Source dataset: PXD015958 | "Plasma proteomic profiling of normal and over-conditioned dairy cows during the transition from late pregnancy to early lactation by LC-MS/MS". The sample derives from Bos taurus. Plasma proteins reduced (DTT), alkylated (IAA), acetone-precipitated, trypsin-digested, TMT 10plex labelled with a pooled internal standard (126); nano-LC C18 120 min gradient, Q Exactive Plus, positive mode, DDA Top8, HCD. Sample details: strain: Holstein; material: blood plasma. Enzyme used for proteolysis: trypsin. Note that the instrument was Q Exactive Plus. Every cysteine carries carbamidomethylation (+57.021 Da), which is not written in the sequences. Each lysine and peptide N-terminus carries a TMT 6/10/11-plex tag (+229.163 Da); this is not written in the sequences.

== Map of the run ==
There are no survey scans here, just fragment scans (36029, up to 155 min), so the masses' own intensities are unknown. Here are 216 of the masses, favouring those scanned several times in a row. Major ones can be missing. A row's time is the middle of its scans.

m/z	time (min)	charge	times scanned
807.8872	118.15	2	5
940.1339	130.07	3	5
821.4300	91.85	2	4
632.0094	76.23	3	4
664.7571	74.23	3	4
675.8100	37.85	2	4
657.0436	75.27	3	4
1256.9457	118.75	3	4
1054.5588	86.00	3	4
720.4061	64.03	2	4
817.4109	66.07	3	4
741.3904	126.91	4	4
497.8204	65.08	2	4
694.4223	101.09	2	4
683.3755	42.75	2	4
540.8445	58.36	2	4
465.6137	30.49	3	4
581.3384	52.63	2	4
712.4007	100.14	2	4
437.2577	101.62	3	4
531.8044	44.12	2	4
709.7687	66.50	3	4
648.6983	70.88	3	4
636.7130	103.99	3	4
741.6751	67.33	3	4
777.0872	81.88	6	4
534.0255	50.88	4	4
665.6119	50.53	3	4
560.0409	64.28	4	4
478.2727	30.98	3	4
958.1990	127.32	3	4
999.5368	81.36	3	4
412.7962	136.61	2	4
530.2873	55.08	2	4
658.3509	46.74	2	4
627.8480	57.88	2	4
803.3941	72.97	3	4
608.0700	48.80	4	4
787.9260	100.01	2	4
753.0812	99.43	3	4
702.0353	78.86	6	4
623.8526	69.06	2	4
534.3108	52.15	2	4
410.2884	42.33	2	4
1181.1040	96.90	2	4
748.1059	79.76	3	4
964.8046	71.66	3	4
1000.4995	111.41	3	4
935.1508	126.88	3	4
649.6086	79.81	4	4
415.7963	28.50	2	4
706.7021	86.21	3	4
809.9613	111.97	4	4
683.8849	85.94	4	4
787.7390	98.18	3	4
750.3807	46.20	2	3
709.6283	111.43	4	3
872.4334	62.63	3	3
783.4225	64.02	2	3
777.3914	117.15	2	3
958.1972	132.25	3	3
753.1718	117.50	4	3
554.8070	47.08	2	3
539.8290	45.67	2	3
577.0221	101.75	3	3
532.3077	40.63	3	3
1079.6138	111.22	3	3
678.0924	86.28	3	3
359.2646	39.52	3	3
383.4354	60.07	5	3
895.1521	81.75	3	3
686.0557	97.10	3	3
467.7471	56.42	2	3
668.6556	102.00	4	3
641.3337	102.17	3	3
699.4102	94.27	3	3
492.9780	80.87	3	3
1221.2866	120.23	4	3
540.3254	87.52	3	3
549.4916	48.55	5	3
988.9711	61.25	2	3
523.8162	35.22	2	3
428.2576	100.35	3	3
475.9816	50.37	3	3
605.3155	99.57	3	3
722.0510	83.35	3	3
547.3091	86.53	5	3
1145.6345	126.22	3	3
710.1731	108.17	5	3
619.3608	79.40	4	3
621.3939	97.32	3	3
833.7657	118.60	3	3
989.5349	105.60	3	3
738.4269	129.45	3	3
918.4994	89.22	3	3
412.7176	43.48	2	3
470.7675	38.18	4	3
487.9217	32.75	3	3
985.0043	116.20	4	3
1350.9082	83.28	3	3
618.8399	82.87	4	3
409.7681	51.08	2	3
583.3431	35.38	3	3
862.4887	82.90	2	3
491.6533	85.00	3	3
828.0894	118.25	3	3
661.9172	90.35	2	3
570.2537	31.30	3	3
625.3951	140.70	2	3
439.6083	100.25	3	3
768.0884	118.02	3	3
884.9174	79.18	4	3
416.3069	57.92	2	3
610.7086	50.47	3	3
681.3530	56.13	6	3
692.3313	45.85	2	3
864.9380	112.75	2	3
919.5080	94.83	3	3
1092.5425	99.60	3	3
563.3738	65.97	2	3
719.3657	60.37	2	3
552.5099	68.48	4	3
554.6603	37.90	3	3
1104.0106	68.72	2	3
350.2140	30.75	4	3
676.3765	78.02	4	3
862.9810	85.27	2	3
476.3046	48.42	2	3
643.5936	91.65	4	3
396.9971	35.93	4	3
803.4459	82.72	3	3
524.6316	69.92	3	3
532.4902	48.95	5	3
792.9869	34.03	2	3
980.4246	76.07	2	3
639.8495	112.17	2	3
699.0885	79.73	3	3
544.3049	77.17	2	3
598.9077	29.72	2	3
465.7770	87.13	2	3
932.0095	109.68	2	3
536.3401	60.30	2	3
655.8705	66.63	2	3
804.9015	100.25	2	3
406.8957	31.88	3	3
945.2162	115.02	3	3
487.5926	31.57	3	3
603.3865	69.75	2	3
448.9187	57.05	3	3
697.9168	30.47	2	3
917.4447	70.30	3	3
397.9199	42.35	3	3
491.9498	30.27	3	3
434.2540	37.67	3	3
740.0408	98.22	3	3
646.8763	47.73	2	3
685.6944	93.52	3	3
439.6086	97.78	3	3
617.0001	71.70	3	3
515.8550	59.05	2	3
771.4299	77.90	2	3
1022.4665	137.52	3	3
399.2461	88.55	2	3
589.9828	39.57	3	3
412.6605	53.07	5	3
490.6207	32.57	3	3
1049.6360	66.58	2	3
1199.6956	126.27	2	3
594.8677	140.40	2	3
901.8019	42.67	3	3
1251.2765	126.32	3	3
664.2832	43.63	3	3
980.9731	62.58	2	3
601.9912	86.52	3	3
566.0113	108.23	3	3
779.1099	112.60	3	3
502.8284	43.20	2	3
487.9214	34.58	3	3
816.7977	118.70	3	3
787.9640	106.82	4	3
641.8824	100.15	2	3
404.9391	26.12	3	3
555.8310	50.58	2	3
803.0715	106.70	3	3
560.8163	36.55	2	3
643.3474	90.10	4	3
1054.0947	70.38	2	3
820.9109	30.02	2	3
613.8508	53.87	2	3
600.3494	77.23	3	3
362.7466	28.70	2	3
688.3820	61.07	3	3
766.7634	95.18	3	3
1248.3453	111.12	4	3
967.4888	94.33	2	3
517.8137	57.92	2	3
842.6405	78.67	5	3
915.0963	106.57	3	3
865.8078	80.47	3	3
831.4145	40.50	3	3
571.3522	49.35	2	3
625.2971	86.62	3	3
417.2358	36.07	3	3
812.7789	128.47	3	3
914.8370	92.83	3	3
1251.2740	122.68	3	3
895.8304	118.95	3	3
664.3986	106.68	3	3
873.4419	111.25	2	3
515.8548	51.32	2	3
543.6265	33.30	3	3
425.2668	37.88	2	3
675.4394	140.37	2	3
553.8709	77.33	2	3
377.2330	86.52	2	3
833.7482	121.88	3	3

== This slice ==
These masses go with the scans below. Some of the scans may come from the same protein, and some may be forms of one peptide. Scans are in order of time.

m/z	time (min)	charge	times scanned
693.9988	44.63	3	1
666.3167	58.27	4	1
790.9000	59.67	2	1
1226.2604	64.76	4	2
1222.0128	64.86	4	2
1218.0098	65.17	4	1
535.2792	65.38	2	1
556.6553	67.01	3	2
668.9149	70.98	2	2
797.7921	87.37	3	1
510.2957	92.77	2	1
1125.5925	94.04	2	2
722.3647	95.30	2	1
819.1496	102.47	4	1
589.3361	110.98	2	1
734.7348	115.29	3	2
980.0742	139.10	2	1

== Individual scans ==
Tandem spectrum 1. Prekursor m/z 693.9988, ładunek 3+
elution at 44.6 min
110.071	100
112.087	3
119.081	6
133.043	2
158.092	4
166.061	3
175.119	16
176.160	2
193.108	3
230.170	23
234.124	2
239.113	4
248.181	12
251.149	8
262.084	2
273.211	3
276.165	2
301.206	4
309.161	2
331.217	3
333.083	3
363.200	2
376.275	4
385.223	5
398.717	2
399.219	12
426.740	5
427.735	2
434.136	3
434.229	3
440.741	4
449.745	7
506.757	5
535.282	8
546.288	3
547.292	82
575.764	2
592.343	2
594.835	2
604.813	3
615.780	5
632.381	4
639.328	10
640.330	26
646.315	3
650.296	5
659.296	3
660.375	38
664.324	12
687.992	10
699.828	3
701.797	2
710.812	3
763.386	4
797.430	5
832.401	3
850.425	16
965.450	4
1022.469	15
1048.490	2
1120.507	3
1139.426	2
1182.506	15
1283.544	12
Proposed peptides:
1) TTDLHTCGDSVETASTR [high]
From: Pantetheinase (VNN1, Q58CQ9)
What each peak is:
110.071	100 = imm(H)
112.087	3 = imm(R-NH3)
119.081	6 = ?
133.043	2 = imm(C(cam))
158.092	4 = y_1-NH3
166.061	3 = ?
175.119	16 = y_1
176.160	2 = ?
193.108	3 = ?
230.170	23 = intact tag
234.124	2 = ?
239.113	4 = internal HT
248.181	12 = ?
251.149	8 = internal LH
262.084	2 = internal TC
273.211	3 = ?
276.165	2 = y_2
301.206	4 = ?
309.161	2 = ?
331.217	3 = b_1
333.083	3 = internal CGD
363.200	2 = y_3
376.275	4 = ?
385.223	5 = ?
398.717	2 = ?
399.219	12 = b_5^2
426.740	5 = ?
427.735	2 = ?
434.136	3 = ?
434.229	3 = y_4
440.741	4 = b_6-H2O^2
449.745	7 = b_6^2
506.757	5 = ?
535.282	8 = y_5
546.288	3 = ?
547.292	82 = b_3
575.764	2 = ?
592.343	2 = ?
594.835	2 = ?
604.813	3 = ?
615.780	5 = b_9^2
632.381	4 = a_4
639.328	10 = ?
640.330	26 = ?
646.315	3 = y_6-H2O
650.296	5 = b_10-H2O^2
659.296	3 = b_10^2
660.375	38 = b_4
664.324	12 = y_6
687.992	10 = precursor-H2O^3
699.828	3 = b_11-H2O^2
701.797	2 = y_13-H2O^2
710.812	3 = y_13^2
763.386	4 = y_7
797.430	5 = b_5
832.401	3 = y_8-H2O
850.425	16 = y_8
965.450	4 = y_9
1022.469	15 = y_10
1048.490	2 = ?
1120.507	3 = ?
1139.426	2 = ?
1182.506	15 = y_11
1283.544	12 = y_12

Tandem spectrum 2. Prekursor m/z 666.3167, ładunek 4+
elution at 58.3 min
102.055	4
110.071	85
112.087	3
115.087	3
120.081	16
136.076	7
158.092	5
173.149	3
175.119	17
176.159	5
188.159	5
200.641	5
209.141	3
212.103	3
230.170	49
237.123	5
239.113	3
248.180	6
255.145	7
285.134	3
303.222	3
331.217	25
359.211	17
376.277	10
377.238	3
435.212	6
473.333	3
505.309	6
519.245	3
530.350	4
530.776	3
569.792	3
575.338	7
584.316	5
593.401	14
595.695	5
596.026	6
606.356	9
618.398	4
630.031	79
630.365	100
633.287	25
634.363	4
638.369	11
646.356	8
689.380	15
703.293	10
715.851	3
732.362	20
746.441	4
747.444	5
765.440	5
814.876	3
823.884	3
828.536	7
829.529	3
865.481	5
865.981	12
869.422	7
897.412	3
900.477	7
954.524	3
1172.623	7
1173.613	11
Proposed peptides:
1) TPFNPNHTYESEFHVSQNER [high]
From: Serpin A3-7 (SERPINA3-7, A2I7N3)
What each peak is:
102.055	4 = imm(E)
110.071	85 = imm(H)
112.087	3 = imm(R-NH3)
115.087	3 = ?
120.081	16 = imm(F)
136.076	7 = imm(Y)
158.092	5 = y_1-NH3
173.149	3 = ?
175.119	17 = y_1
176.159	5 = ?
188.159	5 = ?
200.641	5 = ?
209.141	3 = ?
212.103	3 = ?
230.170	49 = intact tag
237.123	5 = ?
239.113	3 = ?
248.180	6 = ?
255.145	7 = ?
285.134	3 = ?
303.222	3 = a_1
331.217	25 = b_1
359.211	17 = ?
376.277	10 = ?
377.238	3 = ?
435.212	6 = y_7^2
473.333	3 = ?
505.309	6 = ?
519.245	3 = ?
530.350	4 = ?
530.776	3 = ?
569.792	3 = b_8^2
575.338	7 = b_3
584.316	5 = ?
593.401	14 = ?
595.695	5 = ?
596.026	6 = ?
606.356	9 = ?
618.398	4 = ?
630.031	79 = ?
630.365	100 = ?
633.287	25 = y_5
634.363	4 = ?
638.369	11 = ?
646.356	8 = ?
689.380	15 = b_4
703.293	10 = ?
715.851	3 = b_10^2
732.362	20 = y_6
746.441	4 = ?
747.444	5 = ?
765.440	5 = ?
814.876	3 = b_12-H2O^2
823.884	3 = b_12^2
828.536	7 = ?
829.529	3 = ?
865.481	5 = ?
865.981	12 = ?
869.422	7 = y_7
897.412	3 = b_13^2
900.477	7 = b_6
954.524	3 = ?
1172.623	7 = ?
1173.613	11 = ?

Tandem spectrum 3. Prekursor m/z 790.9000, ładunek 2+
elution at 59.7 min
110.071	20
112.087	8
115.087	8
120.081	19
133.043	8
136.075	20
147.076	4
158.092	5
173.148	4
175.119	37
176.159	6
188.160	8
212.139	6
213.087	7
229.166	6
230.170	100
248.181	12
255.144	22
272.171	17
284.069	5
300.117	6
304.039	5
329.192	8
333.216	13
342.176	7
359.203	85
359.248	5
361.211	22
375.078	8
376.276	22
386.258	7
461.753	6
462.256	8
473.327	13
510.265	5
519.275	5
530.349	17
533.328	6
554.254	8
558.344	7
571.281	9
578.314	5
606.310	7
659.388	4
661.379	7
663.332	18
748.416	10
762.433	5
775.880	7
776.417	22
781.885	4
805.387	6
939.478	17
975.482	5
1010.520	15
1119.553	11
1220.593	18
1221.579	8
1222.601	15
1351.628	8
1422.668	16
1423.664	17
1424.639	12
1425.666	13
Proposed peptides:
1) MTGSGIYAPDSPR [high]
From: Pantetheinase (VNN1, Q58CQ9)
What each peak is:
110.071	20 = ?
112.087	8 = imm(R-NH3)
115.087	8 = ?
120.081	19 = ?
133.043	8 = ?
136.075	20 = imm(Y)
147.076	4 = ?
158.092	5 = y_1-NH3
173.148	4 = ?
175.119	37 = y_1
176.159	6 = ?
188.160	8 = ?
212.139	6 = ?
213.087	7 = internal PD
229.166	6 = ?
230.170	100 = intact tag
248.181	12 = ?
255.144	22 = y_2-NH3
272.171	17 = y_2
284.069	5 = ?
300.117	6 = internal PDS
304.039	5 = ?
329.192	8 = ?
333.216	13 = a_1
342.176	7 = y_3-NH3
359.203	85 = y_3
359.248	5 = ?
361.211	22 = b_1
375.078	8 = ?
376.276	22 = ?
386.258	7 = ?
461.753	6 = ?
462.256	8 = b_2
473.327	13 = ?
510.265	5 = ?
519.275	5 = b_3
530.349	17 = ?
533.328	6 = ?
554.254	8 = y_5-NH3
558.344	7 = ?
571.281	9 = y_5
578.314	5 = a_4
606.310	7 = b_4
659.388	4 = ?
661.379	7 = ?
663.332	18 = b_5
748.416	10 = a_6
762.433	5 = ?
775.880	7 = ?
776.417	22 = b_6
781.885	4 = precursor-H2O^2
805.387	6 = y_7
939.478	17 = b_7
975.482	5 = y_9
1010.520	15 = b_8
1119.553	11 = y_11
1220.593	18 = y_12
1221.579	8 = ?
1222.601	15 = b_10
1351.628	8 = ?
1422.668	16 = ?
1423.664	17 = ?
1424.639	12 = ?
1425.666	13 = ?

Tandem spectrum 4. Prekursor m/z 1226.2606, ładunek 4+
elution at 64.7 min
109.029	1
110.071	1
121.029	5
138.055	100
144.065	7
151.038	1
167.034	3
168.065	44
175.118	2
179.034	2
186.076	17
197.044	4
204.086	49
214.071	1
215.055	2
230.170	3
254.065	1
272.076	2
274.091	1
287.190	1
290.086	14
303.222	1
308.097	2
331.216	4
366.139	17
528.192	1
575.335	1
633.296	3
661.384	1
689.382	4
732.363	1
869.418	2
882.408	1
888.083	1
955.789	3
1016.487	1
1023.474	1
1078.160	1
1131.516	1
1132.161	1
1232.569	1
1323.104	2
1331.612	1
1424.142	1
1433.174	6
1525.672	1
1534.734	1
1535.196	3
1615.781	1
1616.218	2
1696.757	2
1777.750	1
Proposed peptides:
1) TPFNPNHTYESEFHVSQNER carrying about 2239 Da of N-glycan of unsettled composition, taking the precursor as the M+1 isotope peak [fairly high]
From: Serpin A3-7 (SERPINA3-7, A2I7N3)
What each peak is:
109.029	1 = ?
110.071	1 = imm(H)
121.029	5 = ?
138.055	100 = ox HexNAc fragment
144.065	7 = ox HexNAc fragment
151.038	1 = ?
167.034	3 = ?
168.065	44 = ox HexNAc-2H2O
175.118	2 = y_1
179.034	2 = ?
186.076	17 = ox HexNAc-H2O
197.044	4 = ?
204.086	49 = ox HexNAc
214.071	1 = ?
215.055	2 = ?
230.170	3 = intact tag
254.065	1 = ?
272.076	2 = ?
274.091	1 = ?
287.190	1 = ?
290.086	14 = ?
303.222	1 = a_1
308.097	2 = ?
331.216	4 = b_1
366.139	17 = ox HexHexNAc
528.192	1 = ox Hex2HexNAc
575.335	1 = b_3
633.296	3 = y_5
661.384	1 = a_4
689.382	4 = b_4
732.363	1 = y_6
869.418	2 = y_7
882.408	1 = ?
888.083	1 = Y0^3
955.789	3 = Y1^3
1016.487	1 = y_8
1023.474	1 = Y2^3
1078.160	1 = ?
1131.516	1 = Y4^3
1132.161	1 = ?
1232.569	1 = y_10
1323.104	2 = ?
1331.612	1 = Y0^2
1424.142	1 = ?
1433.174	6 = Y1^2
1525.672	1 = ?
1534.734	1 = ?
1535.196	3 = ?
1615.781	1 = ?
1616.218	2 = ?
1696.757	2 = Y4^2
1777.750	1 = ?

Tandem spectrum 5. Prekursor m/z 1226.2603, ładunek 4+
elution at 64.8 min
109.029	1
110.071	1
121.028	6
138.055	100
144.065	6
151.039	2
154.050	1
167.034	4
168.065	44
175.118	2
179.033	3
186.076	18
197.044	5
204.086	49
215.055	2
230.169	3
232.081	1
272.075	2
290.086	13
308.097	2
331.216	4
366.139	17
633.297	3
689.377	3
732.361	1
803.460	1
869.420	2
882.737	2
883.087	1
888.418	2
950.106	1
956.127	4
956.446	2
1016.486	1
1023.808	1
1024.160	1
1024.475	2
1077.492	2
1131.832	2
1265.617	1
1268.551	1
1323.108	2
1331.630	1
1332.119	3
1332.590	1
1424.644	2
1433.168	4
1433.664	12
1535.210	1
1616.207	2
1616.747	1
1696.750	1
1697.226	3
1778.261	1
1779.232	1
Proposed peptides:
1) TPFNPNHTYESEFHVSQNER carrying about 2239 Da of N-glycan of unsettled composition, taking the precursor as the M+1 isotope peak [fairly high]
From: Serpin A3-7 (SERPINA3-7, A2I7N3)
What each peak is:
109.029	1 = ?
110.071	1 = imm(H)
121.028	6 = ?
138.055	100 = ox HexNAc fragment
144.065	6 = ox HexNAc fragment
151.039	2 = ?
154.050	1 = ?
167.034	4 = ?
168.065	44 = ox HexNAc-2H2O
175.118	2 = y_1
179.033	3 = ?
186.076	18 = ox HexNAc-H2O
197.044	5 = ?
204.086	49 = ox HexNAc
215.055	2 = ?
230.169	3 = intact tag
232.081	1 = ?
272.075	2 = ?
290.086	13 = ?
308.097	2 = ?
331.216	4 = b_1
366.139	17 = ox HexHexNAc
633.297	3 = y_5
689.377	3 = b_4
732.361	1 = y_6
803.460	1 = ?
869.420	2 = y_7
882.737	2 = ?
883.087	1 = ?
888.418	2 = b_13-H2O^2
950.106	1 = ?
956.127	4 = ?
956.446	2 = ?
1016.486	1 = y_8
1023.808	1 = ?
1024.160	1 = ?
1024.475	2 = ?
1077.492	2 = Y3^3
1131.832	2 = ?
1265.617	1 = ?
1268.551	1 = ?
1323.108	2 = ?
1331.630	1 = Y0^2
1332.119	3 = ?
1332.590	1 = ?
1424.644	2 = ?
1433.168	4 = Y1^2
1433.664	12 = Y1^2 M+1
1535.210	1 = ?
1616.207	2 = ?
1616.747	1 = ?
1696.750	1 = Y4^2
1697.226	3 = ?
1778.261	1 = ?
1779.232	1 = ?

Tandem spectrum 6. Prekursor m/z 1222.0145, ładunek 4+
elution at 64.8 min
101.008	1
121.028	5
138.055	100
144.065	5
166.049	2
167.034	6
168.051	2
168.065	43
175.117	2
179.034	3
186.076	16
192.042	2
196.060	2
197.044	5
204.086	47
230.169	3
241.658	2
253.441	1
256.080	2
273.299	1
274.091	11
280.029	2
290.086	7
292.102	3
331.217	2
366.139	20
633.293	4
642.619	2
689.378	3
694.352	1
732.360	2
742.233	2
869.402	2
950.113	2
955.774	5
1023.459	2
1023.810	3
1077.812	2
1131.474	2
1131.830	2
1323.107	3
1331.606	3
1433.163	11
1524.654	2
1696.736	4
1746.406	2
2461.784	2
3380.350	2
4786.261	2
Proposed peptides:
1) TPFNPNHTYESEFHVSQNER plus an N-glycan near 2223 Da; its composition is open [fairly high]
From: Serpin A3-7 (SERPINA3-7, A2I7N3)
What each peak is:
101.008	1 = ?
121.028	5 = ?
138.055	100 = ox HexNAc fragment
144.065	5 = ox HexNAc fragment
166.049	2 = ?
167.034	6 = ?
168.051	2 = ?
168.065	43 = ox HexNAc-2H2O
175.117	2 = y_1
179.034	3 = ?
186.076	16 = ox HexNAc-H2O
192.042	2 = ?
196.060	2 = ?
197.044	5 = ?
204.086	47 = ox HexNAc
230.169	3 = intact tag
241.658	2 = ?
253.441	1 = ?
256.080	2 = ?
273.299	1 = ?
274.091	11 = ?
280.029	2 = ?
290.086	7 = ?
292.102	3 = ?
331.217	2 = b_1
366.139	20 = ox HexHexNAc
633.293	4 = y_5
642.619	2 = ?
689.378	3 = b_4
694.352	1 = ?
732.360	2 = y_6
742.233	2 = ?
869.402	2 = ?
950.113	2 = ?
955.774	5 = Y1^3
1023.459	2 = Y2^3
1023.810	3 = ?
1077.812	2 = ?
1131.474	2 = ?
1131.830	2 = ?
1323.107	3 = ?
1331.606	3 = Y0^2
1433.163	11 = Y1^2
1524.654	2 = y_12
1696.736	4 = Y4^2
1746.406	2 = ?
2461.784	2 = ?
3380.350	2 = ?
4786.261	2 = ?

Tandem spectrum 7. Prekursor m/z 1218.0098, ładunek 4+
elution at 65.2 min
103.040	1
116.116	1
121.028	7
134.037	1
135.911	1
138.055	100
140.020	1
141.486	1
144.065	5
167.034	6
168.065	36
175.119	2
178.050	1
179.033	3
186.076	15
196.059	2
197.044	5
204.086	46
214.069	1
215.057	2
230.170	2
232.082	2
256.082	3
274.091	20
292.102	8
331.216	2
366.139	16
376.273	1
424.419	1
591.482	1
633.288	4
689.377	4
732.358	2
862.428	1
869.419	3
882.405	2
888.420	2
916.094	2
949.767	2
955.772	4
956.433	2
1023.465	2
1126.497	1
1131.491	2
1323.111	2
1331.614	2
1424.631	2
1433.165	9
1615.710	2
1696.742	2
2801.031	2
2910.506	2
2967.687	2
Proposed peptides:
1) TPFNPN[+2204.7724]HTYESEFHVSQNER via the M+2 peak [fairly high]
From: Serpin A3-7 (SERPINA3-7, A2I7N3)
What each peak is:
103.040	1 = ?
116.116	1 = ?
121.028	7 = ?
134.037	1 = ?
135.911	1 = ?
138.055	100 = ox HexNAc fragment
140.020	1 = ?
141.486	1 = ?
144.065	5 = ox HexNAc fragment
167.034	6 = ?
168.065	36 = ox HexNAc-2H2O
175.119	2 = y_1
178.050	1 = ?
179.033	3 = ?
186.076	15 = ox HexNAc-H2O
196.059	2 = ?
197.044	5 = ?
204.086	46 = ox HexNAc
214.069	1 = ?
215.057	2 = ?
230.170	2 = intact tag
232.082	2 = ?
256.082	3 = ?
274.091	20 = ox NeuAc-H2O
292.102	8 = ox NeuAc
331.216	2 = b_1
366.139	16 = ox HexHexNAc
376.273	1 = ?
424.419	1 = ?
591.482	1 = ?
633.288	4 = y_5
689.377	4 = b_4
732.358	2 = y_6
862.428	1 = ?
869.419	3 = y_7
882.405	2 = ?
888.420	2 = ?
916.094	2 = ?
949.767	2 = ?
955.772	4 = Y1^3
956.433	2 = ?
1023.465	2 = Y2^3
1126.497	1 = ?
1131.491	2 = Y4^3
1323.111	2 = ?
1331.614	2 = Y0^2
1424.631	2 = ?
1433.165	9 = Y1^2
1615.710	2 = Y3^2
1696.742	2 = Y4^2
2801.031	2 = ?
2910.506	2 = ?
2967.687	2 = ?

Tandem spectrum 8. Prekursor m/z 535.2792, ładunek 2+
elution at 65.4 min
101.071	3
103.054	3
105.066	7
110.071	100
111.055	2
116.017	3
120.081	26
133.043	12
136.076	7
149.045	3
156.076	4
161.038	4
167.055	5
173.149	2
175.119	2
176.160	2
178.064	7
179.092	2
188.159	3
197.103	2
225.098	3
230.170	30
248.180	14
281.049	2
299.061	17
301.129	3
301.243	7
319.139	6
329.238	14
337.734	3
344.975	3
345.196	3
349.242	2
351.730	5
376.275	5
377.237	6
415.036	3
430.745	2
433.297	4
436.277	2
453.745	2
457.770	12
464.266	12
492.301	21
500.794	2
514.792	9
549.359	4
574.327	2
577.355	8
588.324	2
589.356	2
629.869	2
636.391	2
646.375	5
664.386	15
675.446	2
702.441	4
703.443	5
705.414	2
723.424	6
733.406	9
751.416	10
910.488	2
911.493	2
Proposed peptides:
1) FSISSHY [fairly high]
From: Serpin A3-7 (SERPINA3-7, A2I7N3)
What each peak is:
101.071	3 = ?
103.054	3 = ?
105.066	7 = ?
110.071	100 = imm(H)
111.055	2 = ?
116.017	3 = ?
120.081	26 = imm(F)
133.043	12 = ?
136.076	7 = imm(Y)
149.045	3 = ?
156.076	4 = ?
161.038	4 = ?
167.055	5 = ?
173.149	2 = ?
175.119	2 = ?
176.160	2 = ?
178.064	7 = ?
179.092	2 = ?
188.159	3 = ?
197.103	2 = internal SH-CO
225.098	3 = internal SH
230.170	30 = intact tag
248.180	14 = ?
281.049	2 = ?
299.061	17 = ?
301.129	3 = y_2-H2O
301.243	7 = ?
319.139	6 = y_2
329.238	14 = ?
337.734	3 = ?
344.975	3 = ?
345.196	3 = ?
349.242	2 = a_1
351.730	5 = ?
376.275	5 = ?
377.237	6 = b_1
415.036	3 = ?
430.745	2 = ?
433.297	4 = ?
436.277	2 = a_2
453.745	2 = ?
457.770	12 = ?
464.266	12 = b_2
492.301	21 = ?
500.794	2 = ?
514.792	9 = ?
549.359	4 = a_3
574.327	2 = ?
577.355	8 = b_3
588.324	2 = ?
589.356	2 = ?
629.869	2 = ?
636.391	2 = a_4
646.375	5 = b_4-H2O
664.386	15 = b_4
675.446	2 = ?
702.441	4 = ?
703.443	5 = ?
705.414	2 = ?
723.424	6 = a_5
733.406	9 = b_5-H2O
751.416	10 = b_5
910.488	2 = ?
911.493	2 = ?

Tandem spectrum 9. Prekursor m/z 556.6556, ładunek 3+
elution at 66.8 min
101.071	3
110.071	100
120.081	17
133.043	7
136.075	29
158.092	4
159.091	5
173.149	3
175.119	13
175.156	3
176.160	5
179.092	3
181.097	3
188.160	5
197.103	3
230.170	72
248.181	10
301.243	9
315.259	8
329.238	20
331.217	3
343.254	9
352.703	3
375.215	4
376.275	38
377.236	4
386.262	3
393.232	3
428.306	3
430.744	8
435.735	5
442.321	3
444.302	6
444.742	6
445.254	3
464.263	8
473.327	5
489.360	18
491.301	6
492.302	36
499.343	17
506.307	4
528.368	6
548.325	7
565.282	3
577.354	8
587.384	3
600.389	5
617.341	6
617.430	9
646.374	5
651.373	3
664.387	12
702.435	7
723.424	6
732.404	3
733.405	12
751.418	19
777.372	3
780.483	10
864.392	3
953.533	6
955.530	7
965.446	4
Relative to scan 8, the neutral mass is about 598.40 Da heavier. The peaks in common include scan 8's b_1, b_3, b_4 and b_5.
Proposed peptides:
1) FSISSHYQLK [high]
From: Serpin A3-7 (SERPINA3-7, A2I7N3)
What each peak is:
101.071	3 = imm(Q)
110.071	100 = imm(H)
120.081	17 = imm(F)
133.043	7 = ?
136.075	29 = imm(Y)
158.092	4 = ?
159.091	5 = ?
173.149	3 = ?
175.119	13 = ?
175.156	3 = ?
176.160	5 = ?
179.092	3 = ?
181.097	3 = ?
188.160	5 = ?
197.103	3 = ?
230.170	72 = intact tag
248.181	10 = ?
301.243	9 = ?
315.259	8 = ?
329.238	20 = ?
331.217	3 = ?
343.254	9 = ?
352.703	3 = ?
375.215	4 = ?
376.275	38 = y_1
377.236	4 = b_1
386.262	3 = ?
393.232	3 = ?
428.306	3 = ?
430.744	8 = ?
435.735	5 = b_6-H2O^2
442.321	3 = ?
444.302	6 = ?
444.742	6 = b_6^2
445.254	3 = ?
464.263	8 = ?
473.327	5 = ?
489.360	18 = y_2
491.301	6 = ?
492.302	36 = ?
499.343	17 = ?
506.307	4 = ?
528.368	6 = ?
548.325	7 = ?
565.282	3 = ?
577.354	8 = b_3
587.384	3 = ?
600.389	5 = y_3-NH3
617.341	6 = ?
617.430	9 = ?
646.374	5 = ?
651.373	3 = ?
664.387	12 = b_4
702.435	7 = ?
723.424	6 = a_5
732.404	3 = ?
733.405	12 = b_5-H2O
751.418	19 = b_5
777.372	3 = ?
780.483	10 = y_4
864.392	3 = ?
953.533	6 = ?
955.530	7 = ?
965.446	4 = ?

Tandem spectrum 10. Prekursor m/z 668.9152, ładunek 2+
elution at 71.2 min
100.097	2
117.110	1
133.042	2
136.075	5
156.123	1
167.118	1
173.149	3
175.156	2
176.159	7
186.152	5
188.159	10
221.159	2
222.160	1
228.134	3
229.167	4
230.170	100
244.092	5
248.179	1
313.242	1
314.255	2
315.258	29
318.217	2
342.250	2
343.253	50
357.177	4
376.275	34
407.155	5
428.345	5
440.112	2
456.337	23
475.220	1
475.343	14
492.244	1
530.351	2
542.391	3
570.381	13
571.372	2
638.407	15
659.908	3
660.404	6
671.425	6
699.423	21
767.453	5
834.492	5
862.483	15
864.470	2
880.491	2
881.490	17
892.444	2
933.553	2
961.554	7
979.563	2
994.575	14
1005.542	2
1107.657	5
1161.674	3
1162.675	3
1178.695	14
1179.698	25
Proposed peptides:
1) LINEYVK [high]
From: Serpin A3-7 (SERPINA3-7, A2I7N3)
What each peak is:
100.097	2 = ?
117.110	1 = ?
133.042	2 = ?
136.075	5 = imm(Y)
156.123	1 = ?
167.118	1 = ?
173.149	3 = ?
175.156	2 = ?
176.159	7 = ?
186.152	5 = ?
188.159	10 = ?
221.159	2 = ?
222.160	1 = ?
228.134	3 = internal IN
229.167	4 = ?
230.170	100 = intact tag
244.092	5 = internal NE
248.179	1 = ?
313.242	1 = ?
314.255	2 = ?
315.258	29 = a_1
318.217	2 = ?
342.250	2 = ?
343.253	50 = b_1
357.177	4 = internal INE
376.275	34 = y_1
407.155	5 = internal NEY
428.345	5 = a_2
440.112	2 = ?
456.337	23 = b_2
475.220	1 = ?
475.343	14 = y_2
492.244	1 = ?
530.351	2 = ?
542.391	3 = a_3
570.381	13 = b_3
571.372	2 = ?
638.407	15 = y_3
659.908	3 = precursor-H2O^2
660.404	6 = precursor-NH3^2
671.425	6 = a_4
699.423	21 = b_4
767.453	5 = y_4
834.492	5 = a_5
862.483	15 = b_5
864.470	2 = y_5-NH3
880.491	2 = ?
881.490	17 = y_5
892.444	2 = ?
933.553	2 = a_6
961.554	7 = b_6
979.563	2 = ?
994.575	14 = y_6
1005.542	2 = ?
1107.657	5 = ?
1161.674	3 = ?
1162.675	3 = ?
1178.695	14 = ?
1179.698	25 = ?

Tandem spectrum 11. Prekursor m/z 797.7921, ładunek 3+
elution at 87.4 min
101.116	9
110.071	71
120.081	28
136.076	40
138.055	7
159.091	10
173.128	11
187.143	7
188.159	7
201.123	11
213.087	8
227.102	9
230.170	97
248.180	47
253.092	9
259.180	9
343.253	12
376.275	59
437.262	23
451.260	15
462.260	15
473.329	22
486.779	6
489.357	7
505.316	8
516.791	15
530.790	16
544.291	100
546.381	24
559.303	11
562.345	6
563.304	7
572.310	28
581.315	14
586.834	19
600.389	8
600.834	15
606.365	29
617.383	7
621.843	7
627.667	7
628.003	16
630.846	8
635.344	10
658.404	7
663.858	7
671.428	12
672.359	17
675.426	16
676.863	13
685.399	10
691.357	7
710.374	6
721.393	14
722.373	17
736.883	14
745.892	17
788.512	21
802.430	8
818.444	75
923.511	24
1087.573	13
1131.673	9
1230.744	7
Proposed peptides:
1) LSLGAHDHTVTEILEGLK [high]
From: Serpin A3-7 (SERPINA3-7, A2I7N3)
What each peak is:
101.116	9 = ?
110.071	71 = imm(H)
120.081	28 = ?
136.076	40 = ?
138.055	7 = ?
159.091	10 = ?
173.128	11 = ?
187.143	7 = ?
188.159	7 = ?
201.123	11 = ?
213.087	8 = ?
227.102	9 = ?
230.170	97 = intact tag
248.180	47 = ?
253.092	9 = ?
259.180	9 = ?
343.253	12 = b_1
376.275	59 = y_1
437.262	23 = ?
451.260	15 = ?
462.260	15 = b_7^2
473.329	22 = ?
486.779	6 = ?
489.357	7 = y_2
505.316	8 = ?
516.791	15 = ?
530.790	16 = b_8^2
544.291	100 = ?
546.381	24 = y_3
559.303	11 = ?
562.345	6 = ?
563.304	7 = ?
572.310	28 = b_9-H2O^2
581.315	14 = b_9^2
586.834	19 = ?
600.389	8 = b_4
600.834	15 = ?
606.365	29 = ?
617.383	7 = ?
621.843	7 = b_10-H2O^2
627.667	7 = ?
628.003	16 = ?
630.846	8 = b_10^2
635.344	10 = ?
658.404	7 = y_4-NH3
663.858	7 = ?
671.428	12 = b_5
672.359	17 = b_11-H2O^2
675.426	16 = y_4
676.863	13 = ?
685.399	10 = ?
691.357	7 = ?
710.374	6 = ?
721.393	14 = ?
722.373	17 = ?
736.883	14 = b_12-H2O^2
745.892	17 = b_12^2
788.512	21 = y_5
802.430	8 = b_13^2
818.444	75 = ?
923.511	24 = b_7
1087.573	13 = ?
1131.673	9 = y_8
1230.744	7 = y_9

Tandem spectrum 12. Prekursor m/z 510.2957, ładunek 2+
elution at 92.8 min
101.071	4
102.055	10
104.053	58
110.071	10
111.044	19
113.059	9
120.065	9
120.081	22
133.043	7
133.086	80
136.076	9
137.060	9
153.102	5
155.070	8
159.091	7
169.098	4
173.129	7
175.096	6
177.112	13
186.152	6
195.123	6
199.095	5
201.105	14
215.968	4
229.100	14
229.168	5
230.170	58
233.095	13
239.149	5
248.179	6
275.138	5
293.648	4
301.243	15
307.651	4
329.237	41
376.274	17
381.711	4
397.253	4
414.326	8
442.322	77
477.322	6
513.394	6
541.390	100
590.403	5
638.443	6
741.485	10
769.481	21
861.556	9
Proposed peptides:
1) VIVPMMT [high]
From: Serpin A3-7 (SERPINA3-7, A2I7N3)
What each peak is:
101.071	4 = ?
102.055	10 = y_1-H2O
104.053	58 = imm(M)
110.071	10 = ?
111.044	19 = ?
113.059	9 = ?
120.065	9 = y_1
120.081	22 = ?
133.043	7 = ?
133.086	80 = ?
136.076	9 = ?
137.060	9 = ?
153.102	5 = ?
155.070	8 = ?
159.091	7 = ?
169.098	4 = ?
173.129	7 = ?
175.096	6 = ?
177.112	13 = ?
186.152	6 = ?
195.123	6 = ?
199.095	5 = ?
201.105	14 = internal PM-CO
215.968	4 = ?
229.100	14 = internal PM
229.168	5 = ?
230.170	58 = intact tag
233.095	13 = y_2-H2O
239.149	5 = ?
248.179	6 = ?
275.138	5 = ?
293.648	4 = ?
301.243	15 = a_1
307.651	4 = ?
329.237	41 = b_1
376.274	17 = ?
381.711	4 = ?
397.253	4 = ?
414.326	8 = a_2
442.322	77 = b_2
477.322	6 = ?
513.394	6 = a_3
541.390	100 = b_3
590.403	5 = ?
638.443	6 = b_4
741.485	10 = a_5
769.481	21 = b_5
861.556	9 = ?

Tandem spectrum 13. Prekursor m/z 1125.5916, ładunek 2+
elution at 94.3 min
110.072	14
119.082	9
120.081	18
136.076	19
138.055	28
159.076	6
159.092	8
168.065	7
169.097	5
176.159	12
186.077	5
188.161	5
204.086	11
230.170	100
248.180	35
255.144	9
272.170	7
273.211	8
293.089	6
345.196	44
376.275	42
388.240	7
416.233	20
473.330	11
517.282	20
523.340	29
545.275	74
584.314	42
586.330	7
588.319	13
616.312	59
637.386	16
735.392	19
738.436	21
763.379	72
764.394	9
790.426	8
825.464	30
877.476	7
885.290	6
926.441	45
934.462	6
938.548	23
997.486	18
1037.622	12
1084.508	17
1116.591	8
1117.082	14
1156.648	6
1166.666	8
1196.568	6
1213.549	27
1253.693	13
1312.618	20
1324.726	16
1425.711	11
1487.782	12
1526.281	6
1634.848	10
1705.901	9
Proposed peptides:
1) DAEAFYASEVLSTNFK [high]
From: Serpin A3-7 (SERPINA3-7, A2I7N3)
What each peak is:
110.072	14 = ?
119.082	9 = ?
120.081	18 = imm(F)
136.076	19 = imm(Y)
138.055	28 = ?
159.076	6 = internal AS
159.092	8 = ?
168.065	7 = ?
169.097	5 = ?
176.159	12 = ?
186.077	5 = ?
188.161	5 = ?
204.086	11 = ?
230.170	100 = intact tag
248.180	35 = ?
255.144	9 = ?
272.170	7 = ?
273.211	8 = ?
293.089	6 = ?
345.196	44 = b_1
376.275	42 = y_1
388.240	7 = a_2
416.233	20 = b_2
473.330	11 = ?
517.282	20 = a_3
523.340	29 = y_2
545.275	74 = b_3
584.314	42 = ?
586.330	7 = ?
588.319	13 = a_4
616.312	59 = b_4
637.386	16 = y_3
735.392	19 = y_11-H2O^2
738.436	21 = y_4
763.379	72 = b_5
764.394	9 = ?
790.426	8 = ?
825.464	30 = y_5
877.476	7 = ?
885.290	6 = ?
926.441	45 = b_6
934.462	6 = ?
938.548	23 = y_6
997.486	18 = b_7
1037.622	12 = y_7
1084.508	17 = b_8
1116.591	8 = precursor-H2O^2
1117.082	14 = precursor-NH3^2
1156.648	6 = ?
1166.666	8 = y_8
1196.568	6 = ?
1213.549	27 = b_9
1253.693	13 = y_9
1312.618	20 = b_10
1324.726	16 = y_10
1425.711	11 = b_11
1487.782	12 = y_11
1526.281	6 = ?
1634.848	10 = y_12
1705.901	9 = y_13

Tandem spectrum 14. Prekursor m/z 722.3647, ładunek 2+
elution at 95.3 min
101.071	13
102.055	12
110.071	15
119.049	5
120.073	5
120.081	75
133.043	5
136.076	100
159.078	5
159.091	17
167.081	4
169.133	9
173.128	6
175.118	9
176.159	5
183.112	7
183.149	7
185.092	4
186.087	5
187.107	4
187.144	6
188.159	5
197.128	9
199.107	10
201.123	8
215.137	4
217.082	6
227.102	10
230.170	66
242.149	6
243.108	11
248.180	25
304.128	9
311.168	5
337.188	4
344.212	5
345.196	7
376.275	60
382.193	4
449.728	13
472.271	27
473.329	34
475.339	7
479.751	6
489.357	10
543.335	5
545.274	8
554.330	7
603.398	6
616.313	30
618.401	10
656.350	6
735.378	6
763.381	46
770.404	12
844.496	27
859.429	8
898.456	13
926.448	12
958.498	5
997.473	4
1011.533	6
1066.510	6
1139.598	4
Compared with scan 13, this peptide measures about 806.45 Da lighter. Shared peaks include scan 13's b_1, b_3, b_4, b_5, b_6 and b_7.
Proposed peptides:
1) DAEAFYASEVL [high]
From: Serpin A3-7 (SERPINA3-7, A2I7N3)
What each peak is:
101.071	13 = ?
102.055	12 = imm(E)
110.071	15 = ?
119.049	5 = ?
120.073	5 = ?
120.081	75 = imm(F)
133.043	5 = ?
136.076	100 = imm(Y)
159.078	5 = ?
159.091	17 = ?
167.081	4 = ?
169.133	9 = ?
173.128	6 = ?
175.118	9 = ?
176.159	5 = ?
183.112	7 = ?
183.149	7 = ?
185.092	4 = ?
186.087	5 = ?
187.107	4 = ?
187.144	6 = ?
188.159	5 = ?
197.128	9 = ?
199.107	10 = ?
201.123	8 = ?
215.137	4 = ?
217.082	6 = ?
227.102	10 = ?
230.170	66 = intact tag
242.149	6 = ?
243.108	11 = ?
248.180	25 = ?
304.128	9 = ?
311.168	5 = ?
337.188	4 = ?
344.212	5 = ?
345.196	7 = b_1
376.275	60 = ?
382.193	4 = ?
449.728	13 = ?
472.271	27 = ?
473.329	34 = ?
475.339	7 = ?
479.751	6 = ?
489.357	10 = ?
543.335	5 = ?
545.274	8 = b_3
554.330	7 = ?
603.398	6 = ?
616.313	30 = b_4
618.401	10 = ?
656.350	6 = ?
735.378	6 = ?
763.381	46 = b_5
770.404	12 = ?
844.496	27 = ?
859.429	8 = ?
898.456	13 = ?
926.448	12 = b_6
958.498	5 = ?
997.473	4 = b_7
1011.533	6 = ?
1066.510	6 = b_8-H2O
1139.598	4 = ?

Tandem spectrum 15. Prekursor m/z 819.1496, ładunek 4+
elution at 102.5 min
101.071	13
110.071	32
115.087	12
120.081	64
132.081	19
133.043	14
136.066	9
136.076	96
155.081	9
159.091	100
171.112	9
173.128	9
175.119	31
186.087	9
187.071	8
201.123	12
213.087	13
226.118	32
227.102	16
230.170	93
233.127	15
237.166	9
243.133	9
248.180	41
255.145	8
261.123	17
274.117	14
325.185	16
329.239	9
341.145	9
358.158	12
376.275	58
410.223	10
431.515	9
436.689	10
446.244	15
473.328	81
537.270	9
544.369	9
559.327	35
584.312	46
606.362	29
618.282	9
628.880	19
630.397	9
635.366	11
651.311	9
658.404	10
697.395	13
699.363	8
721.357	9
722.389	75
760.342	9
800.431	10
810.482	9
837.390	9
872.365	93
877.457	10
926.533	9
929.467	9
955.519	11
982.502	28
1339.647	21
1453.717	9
Proposed peptides:
1) ESIYPYLEDIPDPQVNWIPCNNPDR [fairly high]
From: Pantetheinase (VNN1, Q58CQ9)
What each peak is:
101.071	13 = imm(Q)
110.071	32 = ?
115.087	12 = ?
120.081	64 = ?
132.081	19 = ?
133.043	14 = imm(C(cam))
136.066	9 = ?
136.076	96 = imm(Y)
155.081	9 = ?
159.091	100 = imm(W)
171.112	9 = ?
173.128	9 = ?
175.119	31 = y_1
186.087	9 = ?
187.071	8 = ?
201.123	12 = ?
213.087	13 = ?
226.118	32 = ?
227.102	16 = ?
230.170	93 = intact tag
233.127	15 = ?
237.166	9 = ?
243.133	9 = ?
248.180	41 = ?
255.145	8 = ?
261.123	17 = ?
274.117	14 = ?
325.185	16 = internal PQV
329.239	9 = ?
341.145	9 = internal DPQ
358.158	12 = internal LED
376.275	58 = ?
410.223	10 = ?
431.515	9 = ?
436.689	10 = y_7^2
446.244	15 = b_2
473.328	81 = ?
537.270	9 = internal IYPY
544.369	9 = ?
559.327	35 = b_3
584.312	46 = ?
606.362	29 = ?
618.282	9 = ?
628.880	19 = ?
630.397	9 = ?
635.366	11 = ?
651.311	9 = internal PDPQVN
658.404	10 = ?
697.395	13 = ?
699.363	8 = ?
721.357	9 = ?
722.389	75 = b_4
760.342	9 = ?
800.431	10 = ?
810.482	9 = ?
837.390	9 = ?
872.365	93 = y_7
877.457	10 = ?
926.533	9 = ?
929.467	9 = ?
955.519	11 = ?
982.502	28 = b_6
1339.647	21 = b_9
1453.717	9 = ?

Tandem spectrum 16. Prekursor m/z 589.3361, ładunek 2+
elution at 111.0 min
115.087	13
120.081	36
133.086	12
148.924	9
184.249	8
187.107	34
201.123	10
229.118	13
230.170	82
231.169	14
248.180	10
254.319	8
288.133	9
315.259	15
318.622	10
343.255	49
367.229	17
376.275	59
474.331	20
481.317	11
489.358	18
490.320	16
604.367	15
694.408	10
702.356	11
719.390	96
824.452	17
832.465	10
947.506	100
Proposed peptides:
1) LFNDLDVL [high]
From: Serpin A3-7 (SERPINA3-7, A2I7N3)
What each peak is:
115.087	13 = ?
120.081	36 = imm(F)
133.086	12 = ?
148.924	9 = ?
184.249	8 = ?
187.107	34 = ?
201.123	10 = internal DL-CO
229.118	13 = internal DL
230.170	82 = intact tag
231.169	14 = y_2
248.180	10 = ?
254.319	8 = ?
288.133	9 = ?
315.259	15 = a_1
318.622	10 = ?
343.255	49 = b_1
367.229	17 = ?
376.275	59 = ?
474.331	20 = ?
481.317	11 = ?
489.358	18 = ?
490.320	16 = b_2
604.367	15 = b_3
694.408	10 = ?
702.356	11 = b_4-NH3
719.390	96 = b_4
824.452	17 = ?
832.465	10 = b_5
947.506	100 = b_6

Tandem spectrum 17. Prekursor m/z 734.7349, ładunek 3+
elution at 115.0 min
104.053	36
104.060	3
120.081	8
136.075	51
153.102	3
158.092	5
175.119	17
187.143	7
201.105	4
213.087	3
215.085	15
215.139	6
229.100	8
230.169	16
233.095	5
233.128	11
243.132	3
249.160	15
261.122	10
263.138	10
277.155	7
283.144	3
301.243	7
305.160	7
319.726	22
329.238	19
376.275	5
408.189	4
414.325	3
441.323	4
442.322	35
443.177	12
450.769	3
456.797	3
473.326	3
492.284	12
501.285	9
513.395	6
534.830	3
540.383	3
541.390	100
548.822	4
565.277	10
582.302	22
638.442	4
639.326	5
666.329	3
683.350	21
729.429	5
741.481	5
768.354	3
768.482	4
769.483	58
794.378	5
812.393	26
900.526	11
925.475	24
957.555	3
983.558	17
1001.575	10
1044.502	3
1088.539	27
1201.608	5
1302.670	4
Against scan 12, this peptide measures about 1182.61 Da heavier. Recurring here: scan 12's b_1, b_2, b_3, b_4 and b_5. Shifted by that mass: that scan's y_1 to 1302.670 (y_10 here).
Proposed peptides:
1) VIVPMMTLYLETPYFR [high]
From: Serpin A3-7 (SERPINA3-7, A2I7N3)
What each peak is:
104.053	36 = imm(M)
104.060	3 = ?
120.081	8 = imm(F)
136.075	51 = imm(Y)
153.102	3 = ?
158.092	5 = y_1-NH3
175.119	17 = y_1
187.143	7 = internal TL-CO
201.105	4 = internal PM-CO
213.087	3 = ?
215.085	15 = internal MT-H2O
215.139	6 = internal TL
229.100	8 = internal PM
230.169	16 = intact tag
233.095	5 = internal MT
233.128	11 = internal PY-CO
243.132	3 = internal LE
249.160	15 = internal LY-CO
261.122	10 = internal PY
263.138	10 = ?
277.155	7 = internal LY
283.144	3 = y_4-NH3^2
301.243	7 = a_1
305.160	7 = y_2-NH3
319.726	22 = ?
329.238	19 = b_1
376.275	5 = ?
408.189	4 = internal PYF
414.325	3 = a_2
441.323	4 = ?
442.322	35 = b_2
443.177	12 = ?
450.769	3 = ?
456.797	3 = ?
473.326	3 = ?
492.284	12 = ?
501.285	9 = ?
513.395	6 = a_3
534.830	3 = ?
540.383	3 = ?
541.390	100 = b_3
548.822	4 = ?
565.277	10 = y_4-NH3
582.302	22 = y_4
638.442	4 = b_4
639.326	5 = ?
666.329	3 = y_5-NH3
683.350	21 = y_5
729.429	5 = ?
741.481	5 = ?
768.354	3 = ?
768.482	4 = ?
769.483	58 = b_5
794.378	5 = y_6-H2O
812.393	26 = y_6
900.526	11 = b_6
925.475	24 = y_7
957.555	3 = ?
983.558	17 = b_7-H2O
1001.575	10 = b_7
1044.502	3 = ?
1088.539	27 = y_8
1201.608	5 = ?
1302.670	4 = y_10

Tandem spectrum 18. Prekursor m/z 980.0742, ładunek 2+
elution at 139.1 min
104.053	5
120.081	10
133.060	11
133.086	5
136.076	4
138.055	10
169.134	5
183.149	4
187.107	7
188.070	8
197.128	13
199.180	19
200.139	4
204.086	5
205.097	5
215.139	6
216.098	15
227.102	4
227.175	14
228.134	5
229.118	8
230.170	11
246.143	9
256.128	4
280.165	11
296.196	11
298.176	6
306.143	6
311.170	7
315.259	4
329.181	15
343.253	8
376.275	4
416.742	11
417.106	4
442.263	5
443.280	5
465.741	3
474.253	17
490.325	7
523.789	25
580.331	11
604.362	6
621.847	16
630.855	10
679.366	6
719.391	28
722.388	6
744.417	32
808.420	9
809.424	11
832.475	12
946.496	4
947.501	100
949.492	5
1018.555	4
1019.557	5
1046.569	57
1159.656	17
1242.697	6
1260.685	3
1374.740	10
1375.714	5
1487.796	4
Relative to scan 16, this peptide measures about 781.48 Da heavier. The peaks in common include scan 16's b_1, b_2, b_3, b_4, b_5 and b_6.
Proposed peptides:
1) LFNDLDVLTNLILLN [high]
From: Serpin A3-7 (SERPINA3-7, A2I7N3)
What each peak is:
104.053	5 = ?
120.081	10 = imm(F)
133.060	11 = y_1
133.086	5 = ?
136.076	4 = ?
138.055	10 = ?
169.134	5 = ?
183.149	4 = ?
187.107	7 = ?
188.070	8 = ?
197.128	13 = internal LT-H2O
199.180	19 = internal LI-CO
200.139	4 = ?
204.086	5 = ?
205.097	5 = ?
215.139	6 = internal LT
216.098	15 = internal TN
227.102	4 = ?
227.175	14 = internal LI
228.134	5 = y_2-H2O
229.118	8 = y_2-NH3
230.170	11 = intact tag
246.143	9 = y_2
256.128	4 = ?
280.165	11 = ?
296.196	11 = ?
298.176	6 = ?
306.143	6 = ?
311.170	7 = internal LTN-H2O
315.259	4 = a_1
329.181	15 = internal LTN
343.253	8 = b_1
376.275	4 = ?
416.742	11 = ?
417.106	4 = ?
442.263	5 = internal LTNL
443.280	5 = ?
465.741	3 = ?
474.253	17 = ?
490.325	7 = b_2
523.789	25 = ?
580.331	11 = ?
604.362	6 = b_3
621.847	16 = ?
630.855	10 = ?
679.366	6 = ?
719.391	28 = b_4
722.388	6 = ?
744.417	32 = ?
808.420	9 = ?
809.424	11 = ?
832.475	12 = b_5
946.496	4 = ?
947.501	100 = b_6
949.492	5 = ?
1018.555	4 = ?
1019.557	5 = ?
1046.569	57 = b_7
1159.656	17 = b_8
1242.697	6 = b_9-H2O
1260.685	3 = ?
1374.740	10 = b_10
1375.714	5 = ?
1487.796	4 = ?

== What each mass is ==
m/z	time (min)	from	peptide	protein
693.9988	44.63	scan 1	TTDLHTCGDSVETASTR	VNN1
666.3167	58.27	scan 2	TPFNPNHTYESEFHVSQNER	SERPINA3-7
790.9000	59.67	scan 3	MTGSGIYAPDSPR	VNN1
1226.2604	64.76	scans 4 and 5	TPFNPNHTYESEFHVSQNER carrying about 2239 Da of N-glycan of unsettled composition, taking the precursor as the M+1 isotope peak	SERPINA3-7
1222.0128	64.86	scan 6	TPFNPNHTYESEFHVSQNER, glycosylated (about 2223 Da of glycan, composition uncertain)	SERPINA3-7
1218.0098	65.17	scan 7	TPFNPN[+2204.7724]HTYESEFHVSQNER via the M+2 peak	SERPINA3-7
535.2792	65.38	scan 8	FSISSHY	SERPINA3-7
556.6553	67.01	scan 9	FSISSHYQLK	SERPINA3-7
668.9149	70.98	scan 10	LINEYVK	SERPINA3-7
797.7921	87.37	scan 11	LSLGAHDHTVTEILEGLK	SERPINA3-7
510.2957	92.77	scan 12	VIVPMMT	SERPINA3-7
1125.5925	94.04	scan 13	DAEAFYASEVLSTNFK	SERPINA3-7
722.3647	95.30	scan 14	DAEAFYASEVL	SERPINA3-7
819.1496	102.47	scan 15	ESIYPYLEDIPDPQVNWIPCNNPDR	VNN1
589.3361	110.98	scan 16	LFNDLDVL	SERPINA3-7
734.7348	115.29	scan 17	VIVPMMTLYLETPYFR	SERPINA3-7
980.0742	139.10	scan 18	LFNDLDVLTNLILLN	SERPINA3-7

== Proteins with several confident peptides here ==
- Scans 1, 3 and 15: 3 peptides of Pantetheinase (VNN1, Q58CQ9). These scans cover residues 91-115, 275-287 and 406-422 of its 510 residues.
- Scans 2, 4, 5, 6, 7, 8, 9, 10, 11, 12, 13, 14, 16, 17 and 18: 11 peptides of Serpin A3-7 (SERPINA3-7, A2I7N3). These scans cover residues 84-101, 153-168, 176-182, 192-206, 216-251 and 312-321 of its 417 residues.